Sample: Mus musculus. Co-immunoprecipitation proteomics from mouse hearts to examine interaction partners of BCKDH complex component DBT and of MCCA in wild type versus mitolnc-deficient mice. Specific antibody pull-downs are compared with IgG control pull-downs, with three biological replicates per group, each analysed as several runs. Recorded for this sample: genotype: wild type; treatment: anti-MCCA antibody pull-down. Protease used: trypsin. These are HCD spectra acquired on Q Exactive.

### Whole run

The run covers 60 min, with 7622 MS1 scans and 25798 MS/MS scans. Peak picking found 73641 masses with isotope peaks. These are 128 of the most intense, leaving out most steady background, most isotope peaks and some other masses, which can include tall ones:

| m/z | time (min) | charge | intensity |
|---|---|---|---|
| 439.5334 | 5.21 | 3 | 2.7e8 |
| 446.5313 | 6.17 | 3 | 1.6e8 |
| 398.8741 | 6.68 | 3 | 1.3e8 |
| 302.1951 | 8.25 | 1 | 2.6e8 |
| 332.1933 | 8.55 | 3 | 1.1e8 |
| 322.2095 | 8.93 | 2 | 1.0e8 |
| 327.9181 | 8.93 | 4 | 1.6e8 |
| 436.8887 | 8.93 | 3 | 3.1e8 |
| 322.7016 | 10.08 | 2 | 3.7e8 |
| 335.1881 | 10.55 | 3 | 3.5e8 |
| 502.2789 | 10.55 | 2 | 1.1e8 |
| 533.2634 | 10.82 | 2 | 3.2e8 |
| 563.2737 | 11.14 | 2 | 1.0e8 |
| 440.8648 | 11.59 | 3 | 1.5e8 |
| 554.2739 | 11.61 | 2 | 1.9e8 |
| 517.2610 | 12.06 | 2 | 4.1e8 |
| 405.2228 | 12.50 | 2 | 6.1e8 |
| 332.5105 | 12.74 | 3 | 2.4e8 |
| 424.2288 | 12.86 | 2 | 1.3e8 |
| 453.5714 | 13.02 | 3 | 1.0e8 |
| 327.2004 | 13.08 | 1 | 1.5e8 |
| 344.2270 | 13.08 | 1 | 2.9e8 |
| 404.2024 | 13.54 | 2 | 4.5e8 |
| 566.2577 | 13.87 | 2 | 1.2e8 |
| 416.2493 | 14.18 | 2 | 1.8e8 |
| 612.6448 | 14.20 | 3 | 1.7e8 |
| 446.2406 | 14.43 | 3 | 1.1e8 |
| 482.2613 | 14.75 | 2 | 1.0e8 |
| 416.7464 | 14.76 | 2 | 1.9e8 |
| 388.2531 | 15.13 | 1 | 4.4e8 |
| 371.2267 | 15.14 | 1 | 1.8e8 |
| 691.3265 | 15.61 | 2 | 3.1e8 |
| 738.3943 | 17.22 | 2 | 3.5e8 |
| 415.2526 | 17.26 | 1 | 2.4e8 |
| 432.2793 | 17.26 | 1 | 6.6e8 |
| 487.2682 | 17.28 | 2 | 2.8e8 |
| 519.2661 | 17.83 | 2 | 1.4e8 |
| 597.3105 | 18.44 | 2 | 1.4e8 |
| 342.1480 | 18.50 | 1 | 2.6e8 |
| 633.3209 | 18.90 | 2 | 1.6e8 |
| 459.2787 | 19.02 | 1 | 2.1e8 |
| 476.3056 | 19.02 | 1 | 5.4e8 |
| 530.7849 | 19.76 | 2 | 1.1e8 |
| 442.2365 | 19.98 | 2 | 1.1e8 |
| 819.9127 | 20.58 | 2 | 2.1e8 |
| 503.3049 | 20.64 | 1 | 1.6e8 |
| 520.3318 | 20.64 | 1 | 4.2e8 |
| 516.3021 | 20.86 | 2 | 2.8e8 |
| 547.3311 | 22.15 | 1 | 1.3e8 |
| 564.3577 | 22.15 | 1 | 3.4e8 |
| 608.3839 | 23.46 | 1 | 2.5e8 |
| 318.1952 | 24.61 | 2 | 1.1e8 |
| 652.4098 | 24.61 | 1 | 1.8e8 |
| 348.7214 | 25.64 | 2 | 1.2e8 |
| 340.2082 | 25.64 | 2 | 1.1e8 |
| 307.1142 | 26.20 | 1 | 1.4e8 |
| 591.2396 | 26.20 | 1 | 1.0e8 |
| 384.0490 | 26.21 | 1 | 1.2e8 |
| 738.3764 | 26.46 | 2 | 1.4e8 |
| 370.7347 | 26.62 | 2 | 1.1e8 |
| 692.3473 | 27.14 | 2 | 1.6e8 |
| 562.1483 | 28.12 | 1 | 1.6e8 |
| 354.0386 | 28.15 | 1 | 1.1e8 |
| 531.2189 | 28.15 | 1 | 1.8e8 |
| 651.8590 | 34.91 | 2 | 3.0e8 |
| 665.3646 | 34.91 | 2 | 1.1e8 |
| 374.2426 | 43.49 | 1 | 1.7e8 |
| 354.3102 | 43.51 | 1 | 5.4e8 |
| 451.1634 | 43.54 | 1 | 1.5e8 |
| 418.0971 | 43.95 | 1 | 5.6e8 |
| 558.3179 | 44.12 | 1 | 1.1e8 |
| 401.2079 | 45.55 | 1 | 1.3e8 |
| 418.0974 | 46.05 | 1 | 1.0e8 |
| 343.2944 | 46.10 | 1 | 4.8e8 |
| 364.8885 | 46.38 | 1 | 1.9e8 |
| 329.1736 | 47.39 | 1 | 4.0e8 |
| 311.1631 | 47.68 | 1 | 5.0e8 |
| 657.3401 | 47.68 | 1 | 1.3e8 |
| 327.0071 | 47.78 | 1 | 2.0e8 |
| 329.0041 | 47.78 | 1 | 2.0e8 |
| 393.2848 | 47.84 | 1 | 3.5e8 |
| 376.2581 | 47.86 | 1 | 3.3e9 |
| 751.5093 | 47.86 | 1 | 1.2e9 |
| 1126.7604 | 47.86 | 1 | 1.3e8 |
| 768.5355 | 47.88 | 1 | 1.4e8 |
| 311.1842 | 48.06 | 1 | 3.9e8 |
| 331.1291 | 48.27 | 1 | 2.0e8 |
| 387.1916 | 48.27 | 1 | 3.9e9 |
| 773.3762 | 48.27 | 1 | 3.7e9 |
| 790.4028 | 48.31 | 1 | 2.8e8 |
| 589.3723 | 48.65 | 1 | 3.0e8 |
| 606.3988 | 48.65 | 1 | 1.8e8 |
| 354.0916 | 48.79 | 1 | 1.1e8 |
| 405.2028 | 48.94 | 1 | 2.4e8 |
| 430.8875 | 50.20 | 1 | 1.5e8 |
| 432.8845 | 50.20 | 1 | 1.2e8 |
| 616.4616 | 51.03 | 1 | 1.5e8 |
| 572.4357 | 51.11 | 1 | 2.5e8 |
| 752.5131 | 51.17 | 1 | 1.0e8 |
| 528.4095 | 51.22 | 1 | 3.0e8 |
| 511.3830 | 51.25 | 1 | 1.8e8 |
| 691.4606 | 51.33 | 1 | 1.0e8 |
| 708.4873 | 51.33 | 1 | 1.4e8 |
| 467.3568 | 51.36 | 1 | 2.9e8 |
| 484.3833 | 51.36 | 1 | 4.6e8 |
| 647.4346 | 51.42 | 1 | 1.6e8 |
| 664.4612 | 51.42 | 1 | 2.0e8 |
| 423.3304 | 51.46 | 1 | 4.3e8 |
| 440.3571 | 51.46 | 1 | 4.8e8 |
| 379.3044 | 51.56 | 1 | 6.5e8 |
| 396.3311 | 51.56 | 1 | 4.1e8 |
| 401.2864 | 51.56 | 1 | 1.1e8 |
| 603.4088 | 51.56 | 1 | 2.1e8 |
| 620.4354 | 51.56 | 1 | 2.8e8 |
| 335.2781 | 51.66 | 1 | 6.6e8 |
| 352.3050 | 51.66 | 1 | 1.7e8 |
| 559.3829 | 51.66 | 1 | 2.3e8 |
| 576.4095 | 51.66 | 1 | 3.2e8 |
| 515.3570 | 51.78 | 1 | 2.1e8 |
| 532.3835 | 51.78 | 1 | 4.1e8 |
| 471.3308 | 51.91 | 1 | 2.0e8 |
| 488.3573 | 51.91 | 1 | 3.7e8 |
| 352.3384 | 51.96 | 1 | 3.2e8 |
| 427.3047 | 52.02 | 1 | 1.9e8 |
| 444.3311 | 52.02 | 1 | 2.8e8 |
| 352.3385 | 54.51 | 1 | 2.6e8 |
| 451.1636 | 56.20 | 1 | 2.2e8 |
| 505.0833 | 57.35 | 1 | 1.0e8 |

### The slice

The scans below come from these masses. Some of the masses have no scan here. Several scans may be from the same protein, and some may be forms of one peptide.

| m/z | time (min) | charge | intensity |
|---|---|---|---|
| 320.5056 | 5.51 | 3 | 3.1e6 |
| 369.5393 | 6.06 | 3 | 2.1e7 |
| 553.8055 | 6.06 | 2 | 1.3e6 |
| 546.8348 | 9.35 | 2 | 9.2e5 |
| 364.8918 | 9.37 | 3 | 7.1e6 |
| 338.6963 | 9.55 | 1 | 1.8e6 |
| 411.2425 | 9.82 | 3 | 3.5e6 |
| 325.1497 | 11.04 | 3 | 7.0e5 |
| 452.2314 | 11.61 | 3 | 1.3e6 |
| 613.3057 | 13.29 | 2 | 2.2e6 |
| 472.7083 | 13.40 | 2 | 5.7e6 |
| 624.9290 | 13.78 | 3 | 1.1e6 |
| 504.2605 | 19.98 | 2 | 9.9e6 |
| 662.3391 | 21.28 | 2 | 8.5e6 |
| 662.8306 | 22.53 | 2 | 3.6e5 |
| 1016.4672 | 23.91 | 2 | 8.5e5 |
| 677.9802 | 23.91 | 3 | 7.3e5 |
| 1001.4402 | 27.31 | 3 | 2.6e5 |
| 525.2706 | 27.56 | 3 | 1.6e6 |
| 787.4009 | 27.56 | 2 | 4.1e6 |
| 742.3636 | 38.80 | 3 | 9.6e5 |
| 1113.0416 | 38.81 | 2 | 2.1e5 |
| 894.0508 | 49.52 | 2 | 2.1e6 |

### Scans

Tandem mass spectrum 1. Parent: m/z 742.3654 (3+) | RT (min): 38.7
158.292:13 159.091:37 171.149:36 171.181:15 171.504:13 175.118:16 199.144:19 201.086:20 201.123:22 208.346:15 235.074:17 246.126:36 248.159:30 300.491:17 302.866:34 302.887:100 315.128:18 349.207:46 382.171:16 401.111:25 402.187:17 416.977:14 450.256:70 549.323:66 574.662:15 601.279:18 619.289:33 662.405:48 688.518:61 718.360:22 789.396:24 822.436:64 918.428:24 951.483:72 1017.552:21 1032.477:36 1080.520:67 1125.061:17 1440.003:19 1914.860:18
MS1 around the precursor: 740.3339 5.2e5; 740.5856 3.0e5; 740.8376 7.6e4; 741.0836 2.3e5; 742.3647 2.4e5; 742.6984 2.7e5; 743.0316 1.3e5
Matched peaks: 951.48 = y8, 450.26 = y4, 1080.52 = y9, 549.32 = y5, 822.44 = y7, 662.41 = y6, 349.21 = y3, 159.09 = imm(W), 1032.48 = b9, 171.15 = a2, 619.29 = b5, 248.16 = y2, 789.40 = b7, 918.43 = b8, 718.36 = b6, 201.12 = VT internal, 201.09 = AE internal, 199.14 = b2, 315.13 = AEN internal, 601.28 = b5-H2O, 235.07 = SM(ox) internal
Putative IDs: {"VVWSM(ox)VAENLEEC(cam)IVTTTK": 0.99}

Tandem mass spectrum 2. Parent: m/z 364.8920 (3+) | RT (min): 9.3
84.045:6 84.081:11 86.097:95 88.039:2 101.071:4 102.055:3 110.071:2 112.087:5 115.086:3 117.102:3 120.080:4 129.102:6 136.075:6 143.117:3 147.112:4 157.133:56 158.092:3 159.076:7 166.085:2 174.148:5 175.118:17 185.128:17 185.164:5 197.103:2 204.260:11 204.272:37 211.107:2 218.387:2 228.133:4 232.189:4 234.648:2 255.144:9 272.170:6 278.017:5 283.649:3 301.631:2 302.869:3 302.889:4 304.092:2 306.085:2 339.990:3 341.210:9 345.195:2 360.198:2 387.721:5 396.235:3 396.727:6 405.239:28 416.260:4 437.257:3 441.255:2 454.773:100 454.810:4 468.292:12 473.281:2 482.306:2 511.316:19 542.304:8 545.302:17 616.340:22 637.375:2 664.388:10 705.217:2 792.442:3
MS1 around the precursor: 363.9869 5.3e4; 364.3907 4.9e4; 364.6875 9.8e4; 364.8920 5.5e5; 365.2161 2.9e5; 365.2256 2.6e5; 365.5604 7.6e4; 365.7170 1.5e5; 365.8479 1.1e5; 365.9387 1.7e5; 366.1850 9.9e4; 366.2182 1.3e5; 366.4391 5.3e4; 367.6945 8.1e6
Matched peaks: 454.77 = y8^2, 86.10 = imm(L/I), 157.13 = a2, 405.24 = y7^2, 511.32 = y9^2, 185.13 = b2, 175.12 = y1, 468.29 = y4, 664.39 = y6-NH3, 341.21 = y6^2, 255.14 = y2-NH3, 396.73 = y7-NH3^2, 272.17 = y2, 84.05 = imm(Q-NH3), 112.09 = imm(R-NH3), 101.07 = imm(Q), 228.13 = VQ internal, 792.44 = y7-NH3, 158.09 = y1-NH3, 441.26 = VQGR internal, 234.65 = y4^2
Putative IDs: {"ALVQGRPVPR": 0.99}

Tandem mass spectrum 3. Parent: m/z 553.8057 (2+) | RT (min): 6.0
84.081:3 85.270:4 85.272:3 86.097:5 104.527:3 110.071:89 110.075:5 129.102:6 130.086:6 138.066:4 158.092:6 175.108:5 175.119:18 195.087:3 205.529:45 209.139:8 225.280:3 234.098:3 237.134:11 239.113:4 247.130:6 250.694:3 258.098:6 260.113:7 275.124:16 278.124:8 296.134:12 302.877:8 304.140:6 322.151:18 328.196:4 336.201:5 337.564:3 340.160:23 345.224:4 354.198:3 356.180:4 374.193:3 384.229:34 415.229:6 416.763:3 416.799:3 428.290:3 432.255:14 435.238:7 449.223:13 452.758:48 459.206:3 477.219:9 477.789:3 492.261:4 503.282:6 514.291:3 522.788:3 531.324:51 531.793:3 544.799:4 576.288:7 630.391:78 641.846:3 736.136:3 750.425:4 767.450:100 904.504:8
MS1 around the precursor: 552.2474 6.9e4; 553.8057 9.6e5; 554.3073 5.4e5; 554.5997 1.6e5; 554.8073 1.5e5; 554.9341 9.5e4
Matched peaks: 767.45 = y7, 110.07 = imm(H), 630.39 = y6, 531.32 = y5, 452.76 = y8^2, 384.23 = y7^2, 340.16 = b3, 322.15 = b3-H2O, 175.12 = y1, 275.12 = HH internal, 432.26 = y4, 449.22 = a4, 237.13 = HV internal, 477.22 = b4, 209.14 = HV-CO internal, 904.50 = y8, 576.29 = b5, 415.23 = y4-NH3, 158.09 = y1-NH3, 247.13 = HH-CO internal, 503.28 = y9^2, 86.10 = imm(L/I), 175.11 = a2, 336.20 = HVV internal, 750.43 = y7-NH3, 544.80 = parent-H2O^2, 239.11 = TH internal, 328.20 = y3-NH3, 345.22 = y3, 374.19 = HHV internal, 459.21 = b4-H2O
Putative IDs: {"TTHHVVSGLR": 0.99}

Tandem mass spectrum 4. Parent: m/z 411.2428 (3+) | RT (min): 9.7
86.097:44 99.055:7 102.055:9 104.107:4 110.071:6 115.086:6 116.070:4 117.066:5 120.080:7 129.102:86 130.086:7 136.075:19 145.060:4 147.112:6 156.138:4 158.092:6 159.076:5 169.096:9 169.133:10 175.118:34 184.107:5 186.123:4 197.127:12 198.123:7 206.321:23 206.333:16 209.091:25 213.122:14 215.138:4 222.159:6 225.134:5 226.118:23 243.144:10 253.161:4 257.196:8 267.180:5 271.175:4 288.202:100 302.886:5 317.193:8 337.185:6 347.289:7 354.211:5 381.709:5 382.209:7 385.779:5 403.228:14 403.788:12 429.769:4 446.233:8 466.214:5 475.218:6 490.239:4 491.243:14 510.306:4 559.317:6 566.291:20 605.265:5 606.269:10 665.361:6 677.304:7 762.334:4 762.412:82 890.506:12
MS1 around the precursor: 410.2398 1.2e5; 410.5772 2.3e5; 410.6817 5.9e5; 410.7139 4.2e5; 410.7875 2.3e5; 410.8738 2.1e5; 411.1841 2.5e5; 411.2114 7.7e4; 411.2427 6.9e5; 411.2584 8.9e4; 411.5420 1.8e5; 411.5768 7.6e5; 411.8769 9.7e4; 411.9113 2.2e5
Matched peaks: 288.20 = y2, 762.41 = y6, 86.10 = imm(L/I), 175.12 = y1, 566.29 = y4, 136.08 = imm(Y), 403.23 = y3, 890.51 = y7, 197.13 = PV internal, 243.14 = NK internal, 169.13 = PV-CO internal, 257.20 = KK internal, 665.36 = y5, 475.22 = PVYD internal, 158.09 = y1-NH3, 381.71 = y6^2, 186.12 = a2, 271.18 = y2-NH3
Putative IDs: {"VNKKPVYDLR": 0.99}

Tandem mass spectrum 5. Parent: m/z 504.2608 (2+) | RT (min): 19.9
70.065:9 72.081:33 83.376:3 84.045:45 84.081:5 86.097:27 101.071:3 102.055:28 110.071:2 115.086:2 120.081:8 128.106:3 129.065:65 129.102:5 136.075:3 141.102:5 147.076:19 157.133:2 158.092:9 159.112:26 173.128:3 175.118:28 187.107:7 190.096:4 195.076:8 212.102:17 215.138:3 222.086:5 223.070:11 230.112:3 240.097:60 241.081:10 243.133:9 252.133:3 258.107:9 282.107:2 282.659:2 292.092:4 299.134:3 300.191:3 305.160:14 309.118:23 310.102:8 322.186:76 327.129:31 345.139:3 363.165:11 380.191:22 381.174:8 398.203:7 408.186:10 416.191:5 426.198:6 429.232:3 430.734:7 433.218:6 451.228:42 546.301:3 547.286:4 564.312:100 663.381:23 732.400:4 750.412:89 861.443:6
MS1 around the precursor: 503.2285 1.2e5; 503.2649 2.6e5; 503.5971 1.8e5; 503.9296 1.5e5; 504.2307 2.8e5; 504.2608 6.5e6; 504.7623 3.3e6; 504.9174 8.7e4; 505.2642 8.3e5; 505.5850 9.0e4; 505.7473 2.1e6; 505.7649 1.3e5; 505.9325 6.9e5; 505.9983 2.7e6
Matched peaks: 564.31 = y4, 750.41 = y6, 322.19 = y2, 240.10 = b2-H2O, 84.05 = imm(E-H2O), 451.23 = y3, 72.08 = imm(V), 327.13 = b3-H2O, 175.12 = y1, 102.06 = a1, 86.10 = imm(L/I), 159.11 = SV-CO internal, 663.38 = y5, 305.16 = y2-NH3, 241.08 = b2-NH3, 258.11 = b2, 243.13 = LE internal, 158.09 = y1-NH3, 120.08 = imm(F), 430.73 = y7-H2O^2, 187.11 = SV internal, 861.44 = y7-NH3, 426.20 = b4-H2O, 433.22 = y3-H2O, 547.29 = y4-NH3, 732.40 = y6-H2O, 230.11 = a2, 215.14 = LE-CO internal, 300.19 = SVL internal, 345.14 = b3, 429.23 = SVLE internal, 101.07 = imm(Q), 546.30 = y4-H2O, 282.66 = y4^2
Putative IDs: {"EQSVLEFR": 0.99}

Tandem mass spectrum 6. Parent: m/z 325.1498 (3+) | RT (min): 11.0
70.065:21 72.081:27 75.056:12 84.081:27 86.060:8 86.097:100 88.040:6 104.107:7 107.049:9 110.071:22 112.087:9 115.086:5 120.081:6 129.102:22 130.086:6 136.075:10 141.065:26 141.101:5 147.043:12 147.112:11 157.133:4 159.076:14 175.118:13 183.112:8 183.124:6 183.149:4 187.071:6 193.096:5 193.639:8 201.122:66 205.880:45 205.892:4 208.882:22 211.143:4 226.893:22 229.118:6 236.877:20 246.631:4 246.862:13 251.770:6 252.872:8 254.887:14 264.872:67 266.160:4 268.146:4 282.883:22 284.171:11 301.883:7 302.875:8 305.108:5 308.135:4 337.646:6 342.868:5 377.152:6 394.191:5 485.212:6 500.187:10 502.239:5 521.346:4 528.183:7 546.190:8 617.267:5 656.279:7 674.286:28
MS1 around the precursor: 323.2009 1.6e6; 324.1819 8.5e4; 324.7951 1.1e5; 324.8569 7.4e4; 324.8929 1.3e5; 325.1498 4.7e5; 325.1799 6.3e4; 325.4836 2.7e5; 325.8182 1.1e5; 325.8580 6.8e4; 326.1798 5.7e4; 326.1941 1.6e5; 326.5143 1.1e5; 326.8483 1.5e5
Matched peaks: 86.10 = imm(L/I), 674.29 = y5, 84.08 = imm(K-NH3), 110.07 = imm(H), 129.10 = y1-H2O, 159.08 = a2, 284.17 = y2, 147.11 = y1, 656.28 = y5-H2O, 528.18 = GDW(diox)H internal, 88.04 = imm(D), 130.09 = y1-NH3, 337.65 = y5^2, 485.21 = y3-NH3, 187.07 = b2, 617.27 = y4, 394.19 = y6^2, 502.24 = y3, 266.16 = y2-H2O
Putative IDs: {"ADLGDW(diox)HK": 0.75}

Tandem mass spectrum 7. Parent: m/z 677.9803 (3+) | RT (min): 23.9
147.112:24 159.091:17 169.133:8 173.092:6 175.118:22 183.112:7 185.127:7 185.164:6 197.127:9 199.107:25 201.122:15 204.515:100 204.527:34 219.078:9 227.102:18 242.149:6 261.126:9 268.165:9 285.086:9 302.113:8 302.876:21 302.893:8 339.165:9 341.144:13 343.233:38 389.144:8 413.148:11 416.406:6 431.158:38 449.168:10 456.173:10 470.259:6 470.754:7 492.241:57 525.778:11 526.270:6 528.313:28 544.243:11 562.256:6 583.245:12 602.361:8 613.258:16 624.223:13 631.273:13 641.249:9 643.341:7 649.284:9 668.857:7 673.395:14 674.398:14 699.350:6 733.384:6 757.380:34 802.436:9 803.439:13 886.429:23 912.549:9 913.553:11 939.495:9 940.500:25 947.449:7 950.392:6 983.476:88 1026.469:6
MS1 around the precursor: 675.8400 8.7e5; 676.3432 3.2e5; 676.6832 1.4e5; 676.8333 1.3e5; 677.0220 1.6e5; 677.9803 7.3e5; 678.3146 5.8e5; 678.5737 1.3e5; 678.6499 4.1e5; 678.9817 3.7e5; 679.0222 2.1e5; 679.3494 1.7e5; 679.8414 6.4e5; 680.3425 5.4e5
Matched peaks: 983.48 = y10, 492.24 = y10^2, 431.16 = b4-H2O, 343.23 = y3, 757.38 = y8, 528.31 = y6, 147.11 = y1, 886.43 = y9, 159.09 = imm(W), 341.14 = PEN internal, 631.27 = b6-H2O, 544.24 = b5-H2O, 456.17 = PEND internal, 449.17 = b4, 268.17 = APV internal, 649.28 = b6, 389.14 = SWD internal, 643.34 = y7, 950.39 = b8, 562.26 = b5
Putative IDs: {"ETAM(ox)LSWDVPENDGGAPVK": 0.99}

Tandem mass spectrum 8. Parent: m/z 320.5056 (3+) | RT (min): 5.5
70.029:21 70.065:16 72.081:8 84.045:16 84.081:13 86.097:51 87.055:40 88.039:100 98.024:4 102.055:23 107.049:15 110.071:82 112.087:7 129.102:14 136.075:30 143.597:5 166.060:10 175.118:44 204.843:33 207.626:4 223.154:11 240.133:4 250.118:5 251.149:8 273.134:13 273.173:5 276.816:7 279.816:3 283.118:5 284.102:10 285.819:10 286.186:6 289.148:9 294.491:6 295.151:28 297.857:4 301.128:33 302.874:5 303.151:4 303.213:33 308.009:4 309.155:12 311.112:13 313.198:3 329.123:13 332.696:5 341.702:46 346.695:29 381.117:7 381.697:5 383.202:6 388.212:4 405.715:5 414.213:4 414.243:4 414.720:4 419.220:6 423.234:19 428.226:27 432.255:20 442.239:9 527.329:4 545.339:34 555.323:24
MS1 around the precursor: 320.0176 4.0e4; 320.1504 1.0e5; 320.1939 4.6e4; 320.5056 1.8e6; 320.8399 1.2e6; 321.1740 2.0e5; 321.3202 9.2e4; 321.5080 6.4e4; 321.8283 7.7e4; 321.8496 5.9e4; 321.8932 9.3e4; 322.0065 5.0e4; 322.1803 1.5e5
Matched peaks: 110.07 = imm(H), 86.10 = imm(L/I), 341.70 = y5^2, 175.12 = y1, 87.06 = a1, 545.34 = y4, 303.21 = y2, 301.13 = YH internal, 136.08 = imm(Y), 102.06 = imm(E), 432.26 = y3, 423.23 = y6^2, 84.05 = imm(E-H2O), 84.08 = imm(K-NH3), 273.13 = YH-CO internal, 223.15 = HI-CO internal, 251.15 = HI internal, 112.09 = imm(R-NH3), 286.19 = y2-NH3, 273.17 = y4^2, 332.70 = y5-H2O^2, 250.12 = a2, 143.60 = y2-NH3^2, 414.72 = y6-NH3^2, 414.24 = y3-H2O, 207.63 = y3-H2O^2, 527.33 = y4-H2O, 414.21 = YHI internal
Putative IDs: {"NYHIEKR": 0.99}

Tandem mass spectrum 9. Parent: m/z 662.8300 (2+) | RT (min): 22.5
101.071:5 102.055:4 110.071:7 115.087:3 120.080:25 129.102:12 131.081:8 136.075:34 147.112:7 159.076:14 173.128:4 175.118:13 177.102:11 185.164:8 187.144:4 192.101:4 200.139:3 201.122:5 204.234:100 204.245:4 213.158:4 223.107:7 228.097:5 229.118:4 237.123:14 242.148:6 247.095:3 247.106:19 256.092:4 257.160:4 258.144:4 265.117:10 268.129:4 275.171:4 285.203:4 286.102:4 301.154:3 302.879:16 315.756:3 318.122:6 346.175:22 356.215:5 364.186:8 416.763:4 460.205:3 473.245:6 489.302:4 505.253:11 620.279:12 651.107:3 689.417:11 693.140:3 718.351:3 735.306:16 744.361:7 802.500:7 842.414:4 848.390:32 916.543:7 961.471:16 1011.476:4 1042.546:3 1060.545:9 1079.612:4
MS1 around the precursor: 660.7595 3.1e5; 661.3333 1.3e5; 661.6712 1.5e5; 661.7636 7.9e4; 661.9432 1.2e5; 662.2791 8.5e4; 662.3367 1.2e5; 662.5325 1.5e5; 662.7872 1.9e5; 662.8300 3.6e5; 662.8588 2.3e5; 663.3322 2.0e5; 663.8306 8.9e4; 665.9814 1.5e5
Matched peaks: 136.08 = imm(Y), 848.39 = y7, 346.18 = b3-H2O, 247.11 = b2-H2O, 961.47 = y8, 735.31 = y6, 237.12 = a2, 175.12 = y1, 620.28 = y5, 505.25 = y4, 265.12 = b2, 1060.55 = y9, 364.19 = b3, 318.12 = y2-NH3
Putative IDs: {"YTVILDN(deam)AVC(cam)R": 0.99}

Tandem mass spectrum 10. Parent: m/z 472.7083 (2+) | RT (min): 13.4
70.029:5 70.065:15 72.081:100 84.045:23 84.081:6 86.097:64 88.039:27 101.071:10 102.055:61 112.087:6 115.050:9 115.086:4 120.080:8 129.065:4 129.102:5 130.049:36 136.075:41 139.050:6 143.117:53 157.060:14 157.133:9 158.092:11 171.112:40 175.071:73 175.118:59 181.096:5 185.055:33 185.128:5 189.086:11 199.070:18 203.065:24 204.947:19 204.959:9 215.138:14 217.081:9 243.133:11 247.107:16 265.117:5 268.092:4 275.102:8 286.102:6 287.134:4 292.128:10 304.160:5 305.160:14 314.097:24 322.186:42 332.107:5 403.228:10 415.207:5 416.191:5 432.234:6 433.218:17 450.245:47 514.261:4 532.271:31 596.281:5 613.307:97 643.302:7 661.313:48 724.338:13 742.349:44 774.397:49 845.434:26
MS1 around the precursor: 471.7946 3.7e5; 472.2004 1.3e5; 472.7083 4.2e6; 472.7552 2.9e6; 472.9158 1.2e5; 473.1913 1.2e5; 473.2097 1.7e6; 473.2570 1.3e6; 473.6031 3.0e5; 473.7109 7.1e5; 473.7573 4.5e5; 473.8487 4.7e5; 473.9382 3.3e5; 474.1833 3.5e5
Matched peaks: 613.31 = y4, 175.07 = a2, 102.06 = imm(E), 175.12 = y1, 450.25 = y3, 742.35 = y5, 322.19 = y2, 136.08 = imm(Y), 185.06 = b2-H2O, 88.04 = a1, 203.07 = b2, 314.10 = b3-H2O, 84.05 = imm(E-H2O), 199.07 = SE-H2O internal, 433.22 = y3-NH3, 305.16 = y2-NH3, 724.34 = y5-H2O, 189.09 = SE-CO internal, 158.09 = y1-NH3, 101.07 = imm(Q), 292.13 = YQ internal, 217.08 = SE internal, 120.08 = imm(F), 112.09 = imm(R-NH3), 432.23 = y3-H2O, 332.11 = b3, 596.28 = y4-NH3
Putative IDs: {"DSEYQFR": 0.99}
Probably mixed in: VALEEVER (2+, m/z 472.76): 171.11 = b2, 304.16 = y2, 403.23 = y3, 532.27 = y4, 661.31 = y5, 774.40 = y6, 845.43 = y7

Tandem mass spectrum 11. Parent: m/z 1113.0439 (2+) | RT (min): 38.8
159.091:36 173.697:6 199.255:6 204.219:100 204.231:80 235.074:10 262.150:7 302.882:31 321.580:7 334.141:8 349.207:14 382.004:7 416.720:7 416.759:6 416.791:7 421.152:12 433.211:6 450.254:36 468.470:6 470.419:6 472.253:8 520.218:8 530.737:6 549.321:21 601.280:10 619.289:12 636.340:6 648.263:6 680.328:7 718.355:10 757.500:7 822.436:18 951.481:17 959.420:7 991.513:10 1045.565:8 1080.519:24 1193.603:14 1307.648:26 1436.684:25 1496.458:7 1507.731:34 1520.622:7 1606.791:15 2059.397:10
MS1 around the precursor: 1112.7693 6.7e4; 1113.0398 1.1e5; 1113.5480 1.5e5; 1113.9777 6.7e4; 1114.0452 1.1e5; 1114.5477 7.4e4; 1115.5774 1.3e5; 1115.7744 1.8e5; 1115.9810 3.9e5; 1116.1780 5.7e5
The same neutral mass as scan 1, at another charge and at about the same time. Shared peaks include scan 1's b5, b6, y3, y4, y5, y7, y8 and y9.
Matched peaks: 159.09 = imm(W), 450.25 = y4, 1507.73 = y13, 1307.65 = y11, 1436.68 = y12, 1080.52 = y9, 549.32 = y5, 822.44 = y7, 951.48 = y8, 1606.79 = y14, 1193.60 = y10, 349.21 = y3, 619.29 = b5, 421.15 = WSM(ox) internal, 601.28 = b5-H2O, 235.07 = SM(ox) internal, 718.36 = b6, 334.14 = SM(ox)V internal, 520.22 = VWSM(ox) internal, 472.25 = b4
Putative IDs: {"VVWSM(ox)VAENLEEC(cam)IVTTTK": 0.99}

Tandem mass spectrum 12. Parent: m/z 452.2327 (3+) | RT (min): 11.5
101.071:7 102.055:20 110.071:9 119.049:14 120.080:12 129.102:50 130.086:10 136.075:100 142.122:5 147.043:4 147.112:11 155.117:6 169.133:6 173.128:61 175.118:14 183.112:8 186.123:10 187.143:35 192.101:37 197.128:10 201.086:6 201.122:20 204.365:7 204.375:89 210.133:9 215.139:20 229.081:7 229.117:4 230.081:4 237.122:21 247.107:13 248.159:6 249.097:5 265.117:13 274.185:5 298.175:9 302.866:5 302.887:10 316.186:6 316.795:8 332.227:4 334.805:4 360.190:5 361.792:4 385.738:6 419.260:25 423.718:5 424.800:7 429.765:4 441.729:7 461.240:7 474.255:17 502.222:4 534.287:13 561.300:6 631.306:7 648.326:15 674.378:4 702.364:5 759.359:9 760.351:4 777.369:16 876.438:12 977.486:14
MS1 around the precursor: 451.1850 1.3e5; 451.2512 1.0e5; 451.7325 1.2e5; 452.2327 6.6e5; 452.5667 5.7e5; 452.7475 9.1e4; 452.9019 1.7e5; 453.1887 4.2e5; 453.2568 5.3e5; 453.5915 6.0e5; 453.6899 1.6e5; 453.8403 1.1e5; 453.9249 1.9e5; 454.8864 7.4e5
Matched peaks: 136.08 = imm(Y), 129.10 = y1-H2O, 419.26 = y4, 237.12 = a2, 102.06 = imm(E), 777.37 = y7, 648.33 = y6, 977.49 = y9, 247.11 = b2-H2O, 534.29 = y5, 265.12 = b2, 876.44 = y8, 147.11 = y1, 130.09 = y1-NH3, 759.36 = y7-H2O, 210.13 = y4^2, 298.18 = TLT-H2O internal, 461.24 = b4-H2O, 631.31 = y6-NH3, 316.19 = TLT internal, 360.19 = b3-H2O, 332.23 = y3, 760.35 = y7-NH3
Putative IDs: {"YTLTVENN(deam)SGKK": 0.98}

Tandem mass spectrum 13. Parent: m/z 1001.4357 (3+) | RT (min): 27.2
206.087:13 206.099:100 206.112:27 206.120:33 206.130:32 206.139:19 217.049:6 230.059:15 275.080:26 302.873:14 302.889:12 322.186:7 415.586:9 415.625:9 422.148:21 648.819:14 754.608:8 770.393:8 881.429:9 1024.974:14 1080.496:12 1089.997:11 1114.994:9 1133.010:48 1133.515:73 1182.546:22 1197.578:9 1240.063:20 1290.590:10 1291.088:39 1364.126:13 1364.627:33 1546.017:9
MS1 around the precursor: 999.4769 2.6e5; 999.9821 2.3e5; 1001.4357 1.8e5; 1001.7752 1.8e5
Matched peaks: 1133.52 = y19^2 iso1, 1133.01 = y19^2, 1291.09 = y22^2 iso1, 1364.63 = y23^2 iso1, 275.08 = b2, 1182.55 = y20^2, 422.15 = b3, 1240.06 = y21^2, 1024.97 = y17^2, 648.82 = y11^2, 1364.13 = y23^2, 1080.50 = y18-H2O^2, 1290.59 = y22^2, 770.39 = y5, 322.19 = y2
Putative IDs: {"C(cam)NFTDVSEC(cam)QYTVTGLSPGDRYEFR at M+1": 0.90}

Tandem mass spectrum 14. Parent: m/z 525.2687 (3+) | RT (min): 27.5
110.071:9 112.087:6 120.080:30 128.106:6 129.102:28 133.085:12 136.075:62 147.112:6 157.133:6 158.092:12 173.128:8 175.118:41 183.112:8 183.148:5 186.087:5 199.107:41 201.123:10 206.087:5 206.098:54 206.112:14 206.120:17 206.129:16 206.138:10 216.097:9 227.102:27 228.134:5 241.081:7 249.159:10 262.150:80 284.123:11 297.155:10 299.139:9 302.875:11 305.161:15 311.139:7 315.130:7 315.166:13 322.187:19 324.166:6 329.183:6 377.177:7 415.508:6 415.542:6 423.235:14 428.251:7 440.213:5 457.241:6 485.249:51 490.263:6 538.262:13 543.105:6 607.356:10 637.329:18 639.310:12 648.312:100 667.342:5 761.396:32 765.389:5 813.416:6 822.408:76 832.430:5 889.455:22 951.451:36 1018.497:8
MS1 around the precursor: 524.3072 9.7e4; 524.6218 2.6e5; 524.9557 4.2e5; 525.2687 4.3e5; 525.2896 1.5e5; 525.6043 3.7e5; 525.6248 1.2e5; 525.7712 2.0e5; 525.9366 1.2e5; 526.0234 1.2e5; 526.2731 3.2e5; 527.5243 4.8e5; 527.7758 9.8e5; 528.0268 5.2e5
Matched peaks: 648.31 = y4, 136.08 = imm(Y), 485.25 = y3, 175.12 = y1, 761.40 = y5, 120.08 = imm(F), 889.46 = y7, 322.19 = y2, 305.16 = y2-NH3, 315.17 = b3, 158.09 = y1-NH3, 297.16 = b3-H2O, 201.12 = b2, 216.10 = TN internal, 173.13 = a2, 183.11 = b2-H2O, 1018.50 = y8, 428.25 = b4, 315.13 = QEG internal, 311.14 = YF internal, 329.18 = TNL internal, 112.09 = imm(R-NH3), 457.24 = TNLQ internal, 813.42 = b8, 228.13 = NL internal, 667.34 = b6-H2O, 832.43 = y6
Putative IDs: {"VTNLQEGAIYYFR": 0.99}
Probably mixed in: VSHLLGINVTDFTR (3+, m/z 524.62): 324.17 = b3, 423.24 = y3, 538.26 = y4, 607.36 = b6, 639.31 = y5

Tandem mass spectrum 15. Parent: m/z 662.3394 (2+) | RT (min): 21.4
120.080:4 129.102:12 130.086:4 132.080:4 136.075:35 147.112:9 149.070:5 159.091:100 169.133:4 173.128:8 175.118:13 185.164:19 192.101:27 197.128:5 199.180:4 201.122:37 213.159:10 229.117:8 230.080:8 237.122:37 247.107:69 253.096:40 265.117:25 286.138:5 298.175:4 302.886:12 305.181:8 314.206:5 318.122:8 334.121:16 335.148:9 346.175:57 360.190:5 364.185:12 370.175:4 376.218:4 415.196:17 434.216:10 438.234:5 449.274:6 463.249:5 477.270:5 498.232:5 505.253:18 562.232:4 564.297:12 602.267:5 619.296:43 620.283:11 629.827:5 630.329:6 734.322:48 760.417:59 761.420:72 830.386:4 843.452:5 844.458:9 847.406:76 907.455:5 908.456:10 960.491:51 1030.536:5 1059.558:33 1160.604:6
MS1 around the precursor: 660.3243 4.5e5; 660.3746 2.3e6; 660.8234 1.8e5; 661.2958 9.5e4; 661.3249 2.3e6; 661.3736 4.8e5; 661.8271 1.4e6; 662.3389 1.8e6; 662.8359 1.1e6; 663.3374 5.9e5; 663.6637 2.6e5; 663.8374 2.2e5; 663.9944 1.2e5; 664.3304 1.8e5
Compared with scan 9, this peptide measures about 0.98 Da lighter. The peaks in common include that scan's b2, b3, y1 and y4. Shifted by that mass: scan 9's y5 to 619.30, y6 to 734.32, y7 to 847.41, y8 to 960.49, y9 to 1059.56.
Matched peaks: 847.41 = y7, 247.11 = b2-H2O, 346.18 = b3-H2O, 960.49 = y8, 734.32 = y6, 619.30 = y5, 201.12 = TV internal, 237.12 = a2, 136.08 = imm(Y), 1059.56 = y9, 265.12 = b2, 185.16 = VI-CO internal, 505.25 = y4, 175.12 = y1, 364.19 = b3, 434.22 = y3, 213.16 = VI internal, 335.15 = y2, 229.12 = LD internal, 318.12 = y2-NH3, 173.13 = TV-CO internal, 449.27 = a4, 1160.60 = y10, 314.21 = TVI internal, 477.27 = b4, 602.27 = y5-NH3, 830.39 = y7-NH3
Putative IDs: {"YTVILDNAVC(cam)R": 0.99}

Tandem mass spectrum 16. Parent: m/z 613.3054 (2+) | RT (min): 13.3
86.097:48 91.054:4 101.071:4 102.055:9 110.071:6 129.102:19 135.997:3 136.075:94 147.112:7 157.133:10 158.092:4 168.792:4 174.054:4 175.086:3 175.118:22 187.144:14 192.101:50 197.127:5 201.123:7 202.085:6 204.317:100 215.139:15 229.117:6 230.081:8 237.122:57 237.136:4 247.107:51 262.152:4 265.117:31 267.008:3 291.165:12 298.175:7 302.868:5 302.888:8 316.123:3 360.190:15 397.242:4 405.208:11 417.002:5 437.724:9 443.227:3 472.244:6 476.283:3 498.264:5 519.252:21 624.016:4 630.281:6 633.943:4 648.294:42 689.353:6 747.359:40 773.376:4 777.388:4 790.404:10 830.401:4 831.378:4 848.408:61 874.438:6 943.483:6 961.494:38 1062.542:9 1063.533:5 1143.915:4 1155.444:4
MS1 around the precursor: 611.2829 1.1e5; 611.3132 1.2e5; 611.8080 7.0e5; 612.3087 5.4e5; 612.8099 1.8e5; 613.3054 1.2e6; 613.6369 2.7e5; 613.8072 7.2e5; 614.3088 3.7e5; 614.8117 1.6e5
Relative to scan 12, the neutral mass is about 129.08 Da lighter. Recurring here: that scan's b2 and y1. Shifted by that mass: scan 12's y5 to 405.21 (y4 here), y6 to 519.25 (y5 here), y7 to 648.29 (y6 here), y8 to 747.36 (y7 here), y9 to 848.41 (y8 here).
Matched peaks: 136.08 = imm(Y), 848.41 = y8, 237.12 = a2, 247.11 = b2-H2O, 86.10 = imm(L/I), 648.29 = y6, 747.36 = y7, 961.49 = y9, 265.12 = b2, 519.25 = y5, 129.10 = y1-H2O, 360.19 = b3-H2O, 215.14 = TL internal, 187.14 = TL-CO internal, 291.17 = y3, 405.21 = y4, 102.06 = imm(E), 1062.54 = y10, 201.12 = TV internal, 147.11 = y1, 689.35 = b6-H2O, 472.24 = y9-H2O^2, 229.12 = VE internal, 630.28 = y6-H2O, 943.48 = y9-H2O, 197.13 = TL-H2O internal, 831.38 = y8-NH3, 830.40 = y8-H2O, 316.12 = NNS internal
Putative IDs: {"YTLTVENNSGK": 0.99}

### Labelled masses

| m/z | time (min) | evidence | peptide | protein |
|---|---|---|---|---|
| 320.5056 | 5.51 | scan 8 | NYHIEKR | Ttn |
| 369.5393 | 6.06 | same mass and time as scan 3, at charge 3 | TTHHVVSGLR | Ttn |
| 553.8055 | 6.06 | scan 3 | TTHHVVSGLR | Ttn |
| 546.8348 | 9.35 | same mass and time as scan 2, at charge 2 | ALVQGRPVPR | Ttn |
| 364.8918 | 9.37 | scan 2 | ALVQGRPVPR | Ttn |
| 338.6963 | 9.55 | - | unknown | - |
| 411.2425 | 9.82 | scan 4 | VNKKPVYDLR | Ttn |
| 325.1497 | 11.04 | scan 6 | ADLGDW(diox)HK (uncertain) | Ttn, if the peptide is right |
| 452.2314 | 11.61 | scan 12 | YTLTVENN(deam)SGKK | Ttn |
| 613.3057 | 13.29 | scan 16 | YTLTVENNSGK | Ttn |
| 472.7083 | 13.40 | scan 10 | DSEYQFR | Ttn |
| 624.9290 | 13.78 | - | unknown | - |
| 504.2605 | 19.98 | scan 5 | EQSVLEFR | Ttn |
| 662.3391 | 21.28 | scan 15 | YTVILDNAVC(cam)R | Ttn |
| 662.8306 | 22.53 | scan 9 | YTVILDN(deam)AVC(cam)R | Ttn |
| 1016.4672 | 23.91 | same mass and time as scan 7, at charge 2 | ETAM(ox)LSWDVPENDGGAPVK | Ttn |
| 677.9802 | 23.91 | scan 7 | ETAM(ox)LSWDVPENDGGAPVK | Ttn |
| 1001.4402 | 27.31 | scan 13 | C(cam)NFTDVSEC(cam)QYTVTGLSPGDRYEFR at M+1 | Ttn |
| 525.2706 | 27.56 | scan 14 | VTNLQEGAIYYFR | Ttn |
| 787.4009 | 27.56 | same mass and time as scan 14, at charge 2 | VTNLQEGAIYYFR | Ttn |
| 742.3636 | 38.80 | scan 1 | VVWSM(ox)VAENLEEC(cam)IVTTTK | Ttn |
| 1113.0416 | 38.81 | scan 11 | VVWSM(ox)VAENLEEC(cam)IVTTTK | Ttn |
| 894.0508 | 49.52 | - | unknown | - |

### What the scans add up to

- Scans 1, 2, 3, 4, 5, 7, 8, 9, 10, 11, 12, 13, 14, 15 and 16: 13 peptides of Titin (Ttn, A2ASS6). These scans cover residues 27821-27830, 28081-28106, 28127-28139, 28218-28227, 28800-28818, 29316-29323, 29423-29433, 29513-29519, 29692-29716, 29769-29778 and 30215-30226 of its 35213 residues. Scan 6 may belong here too.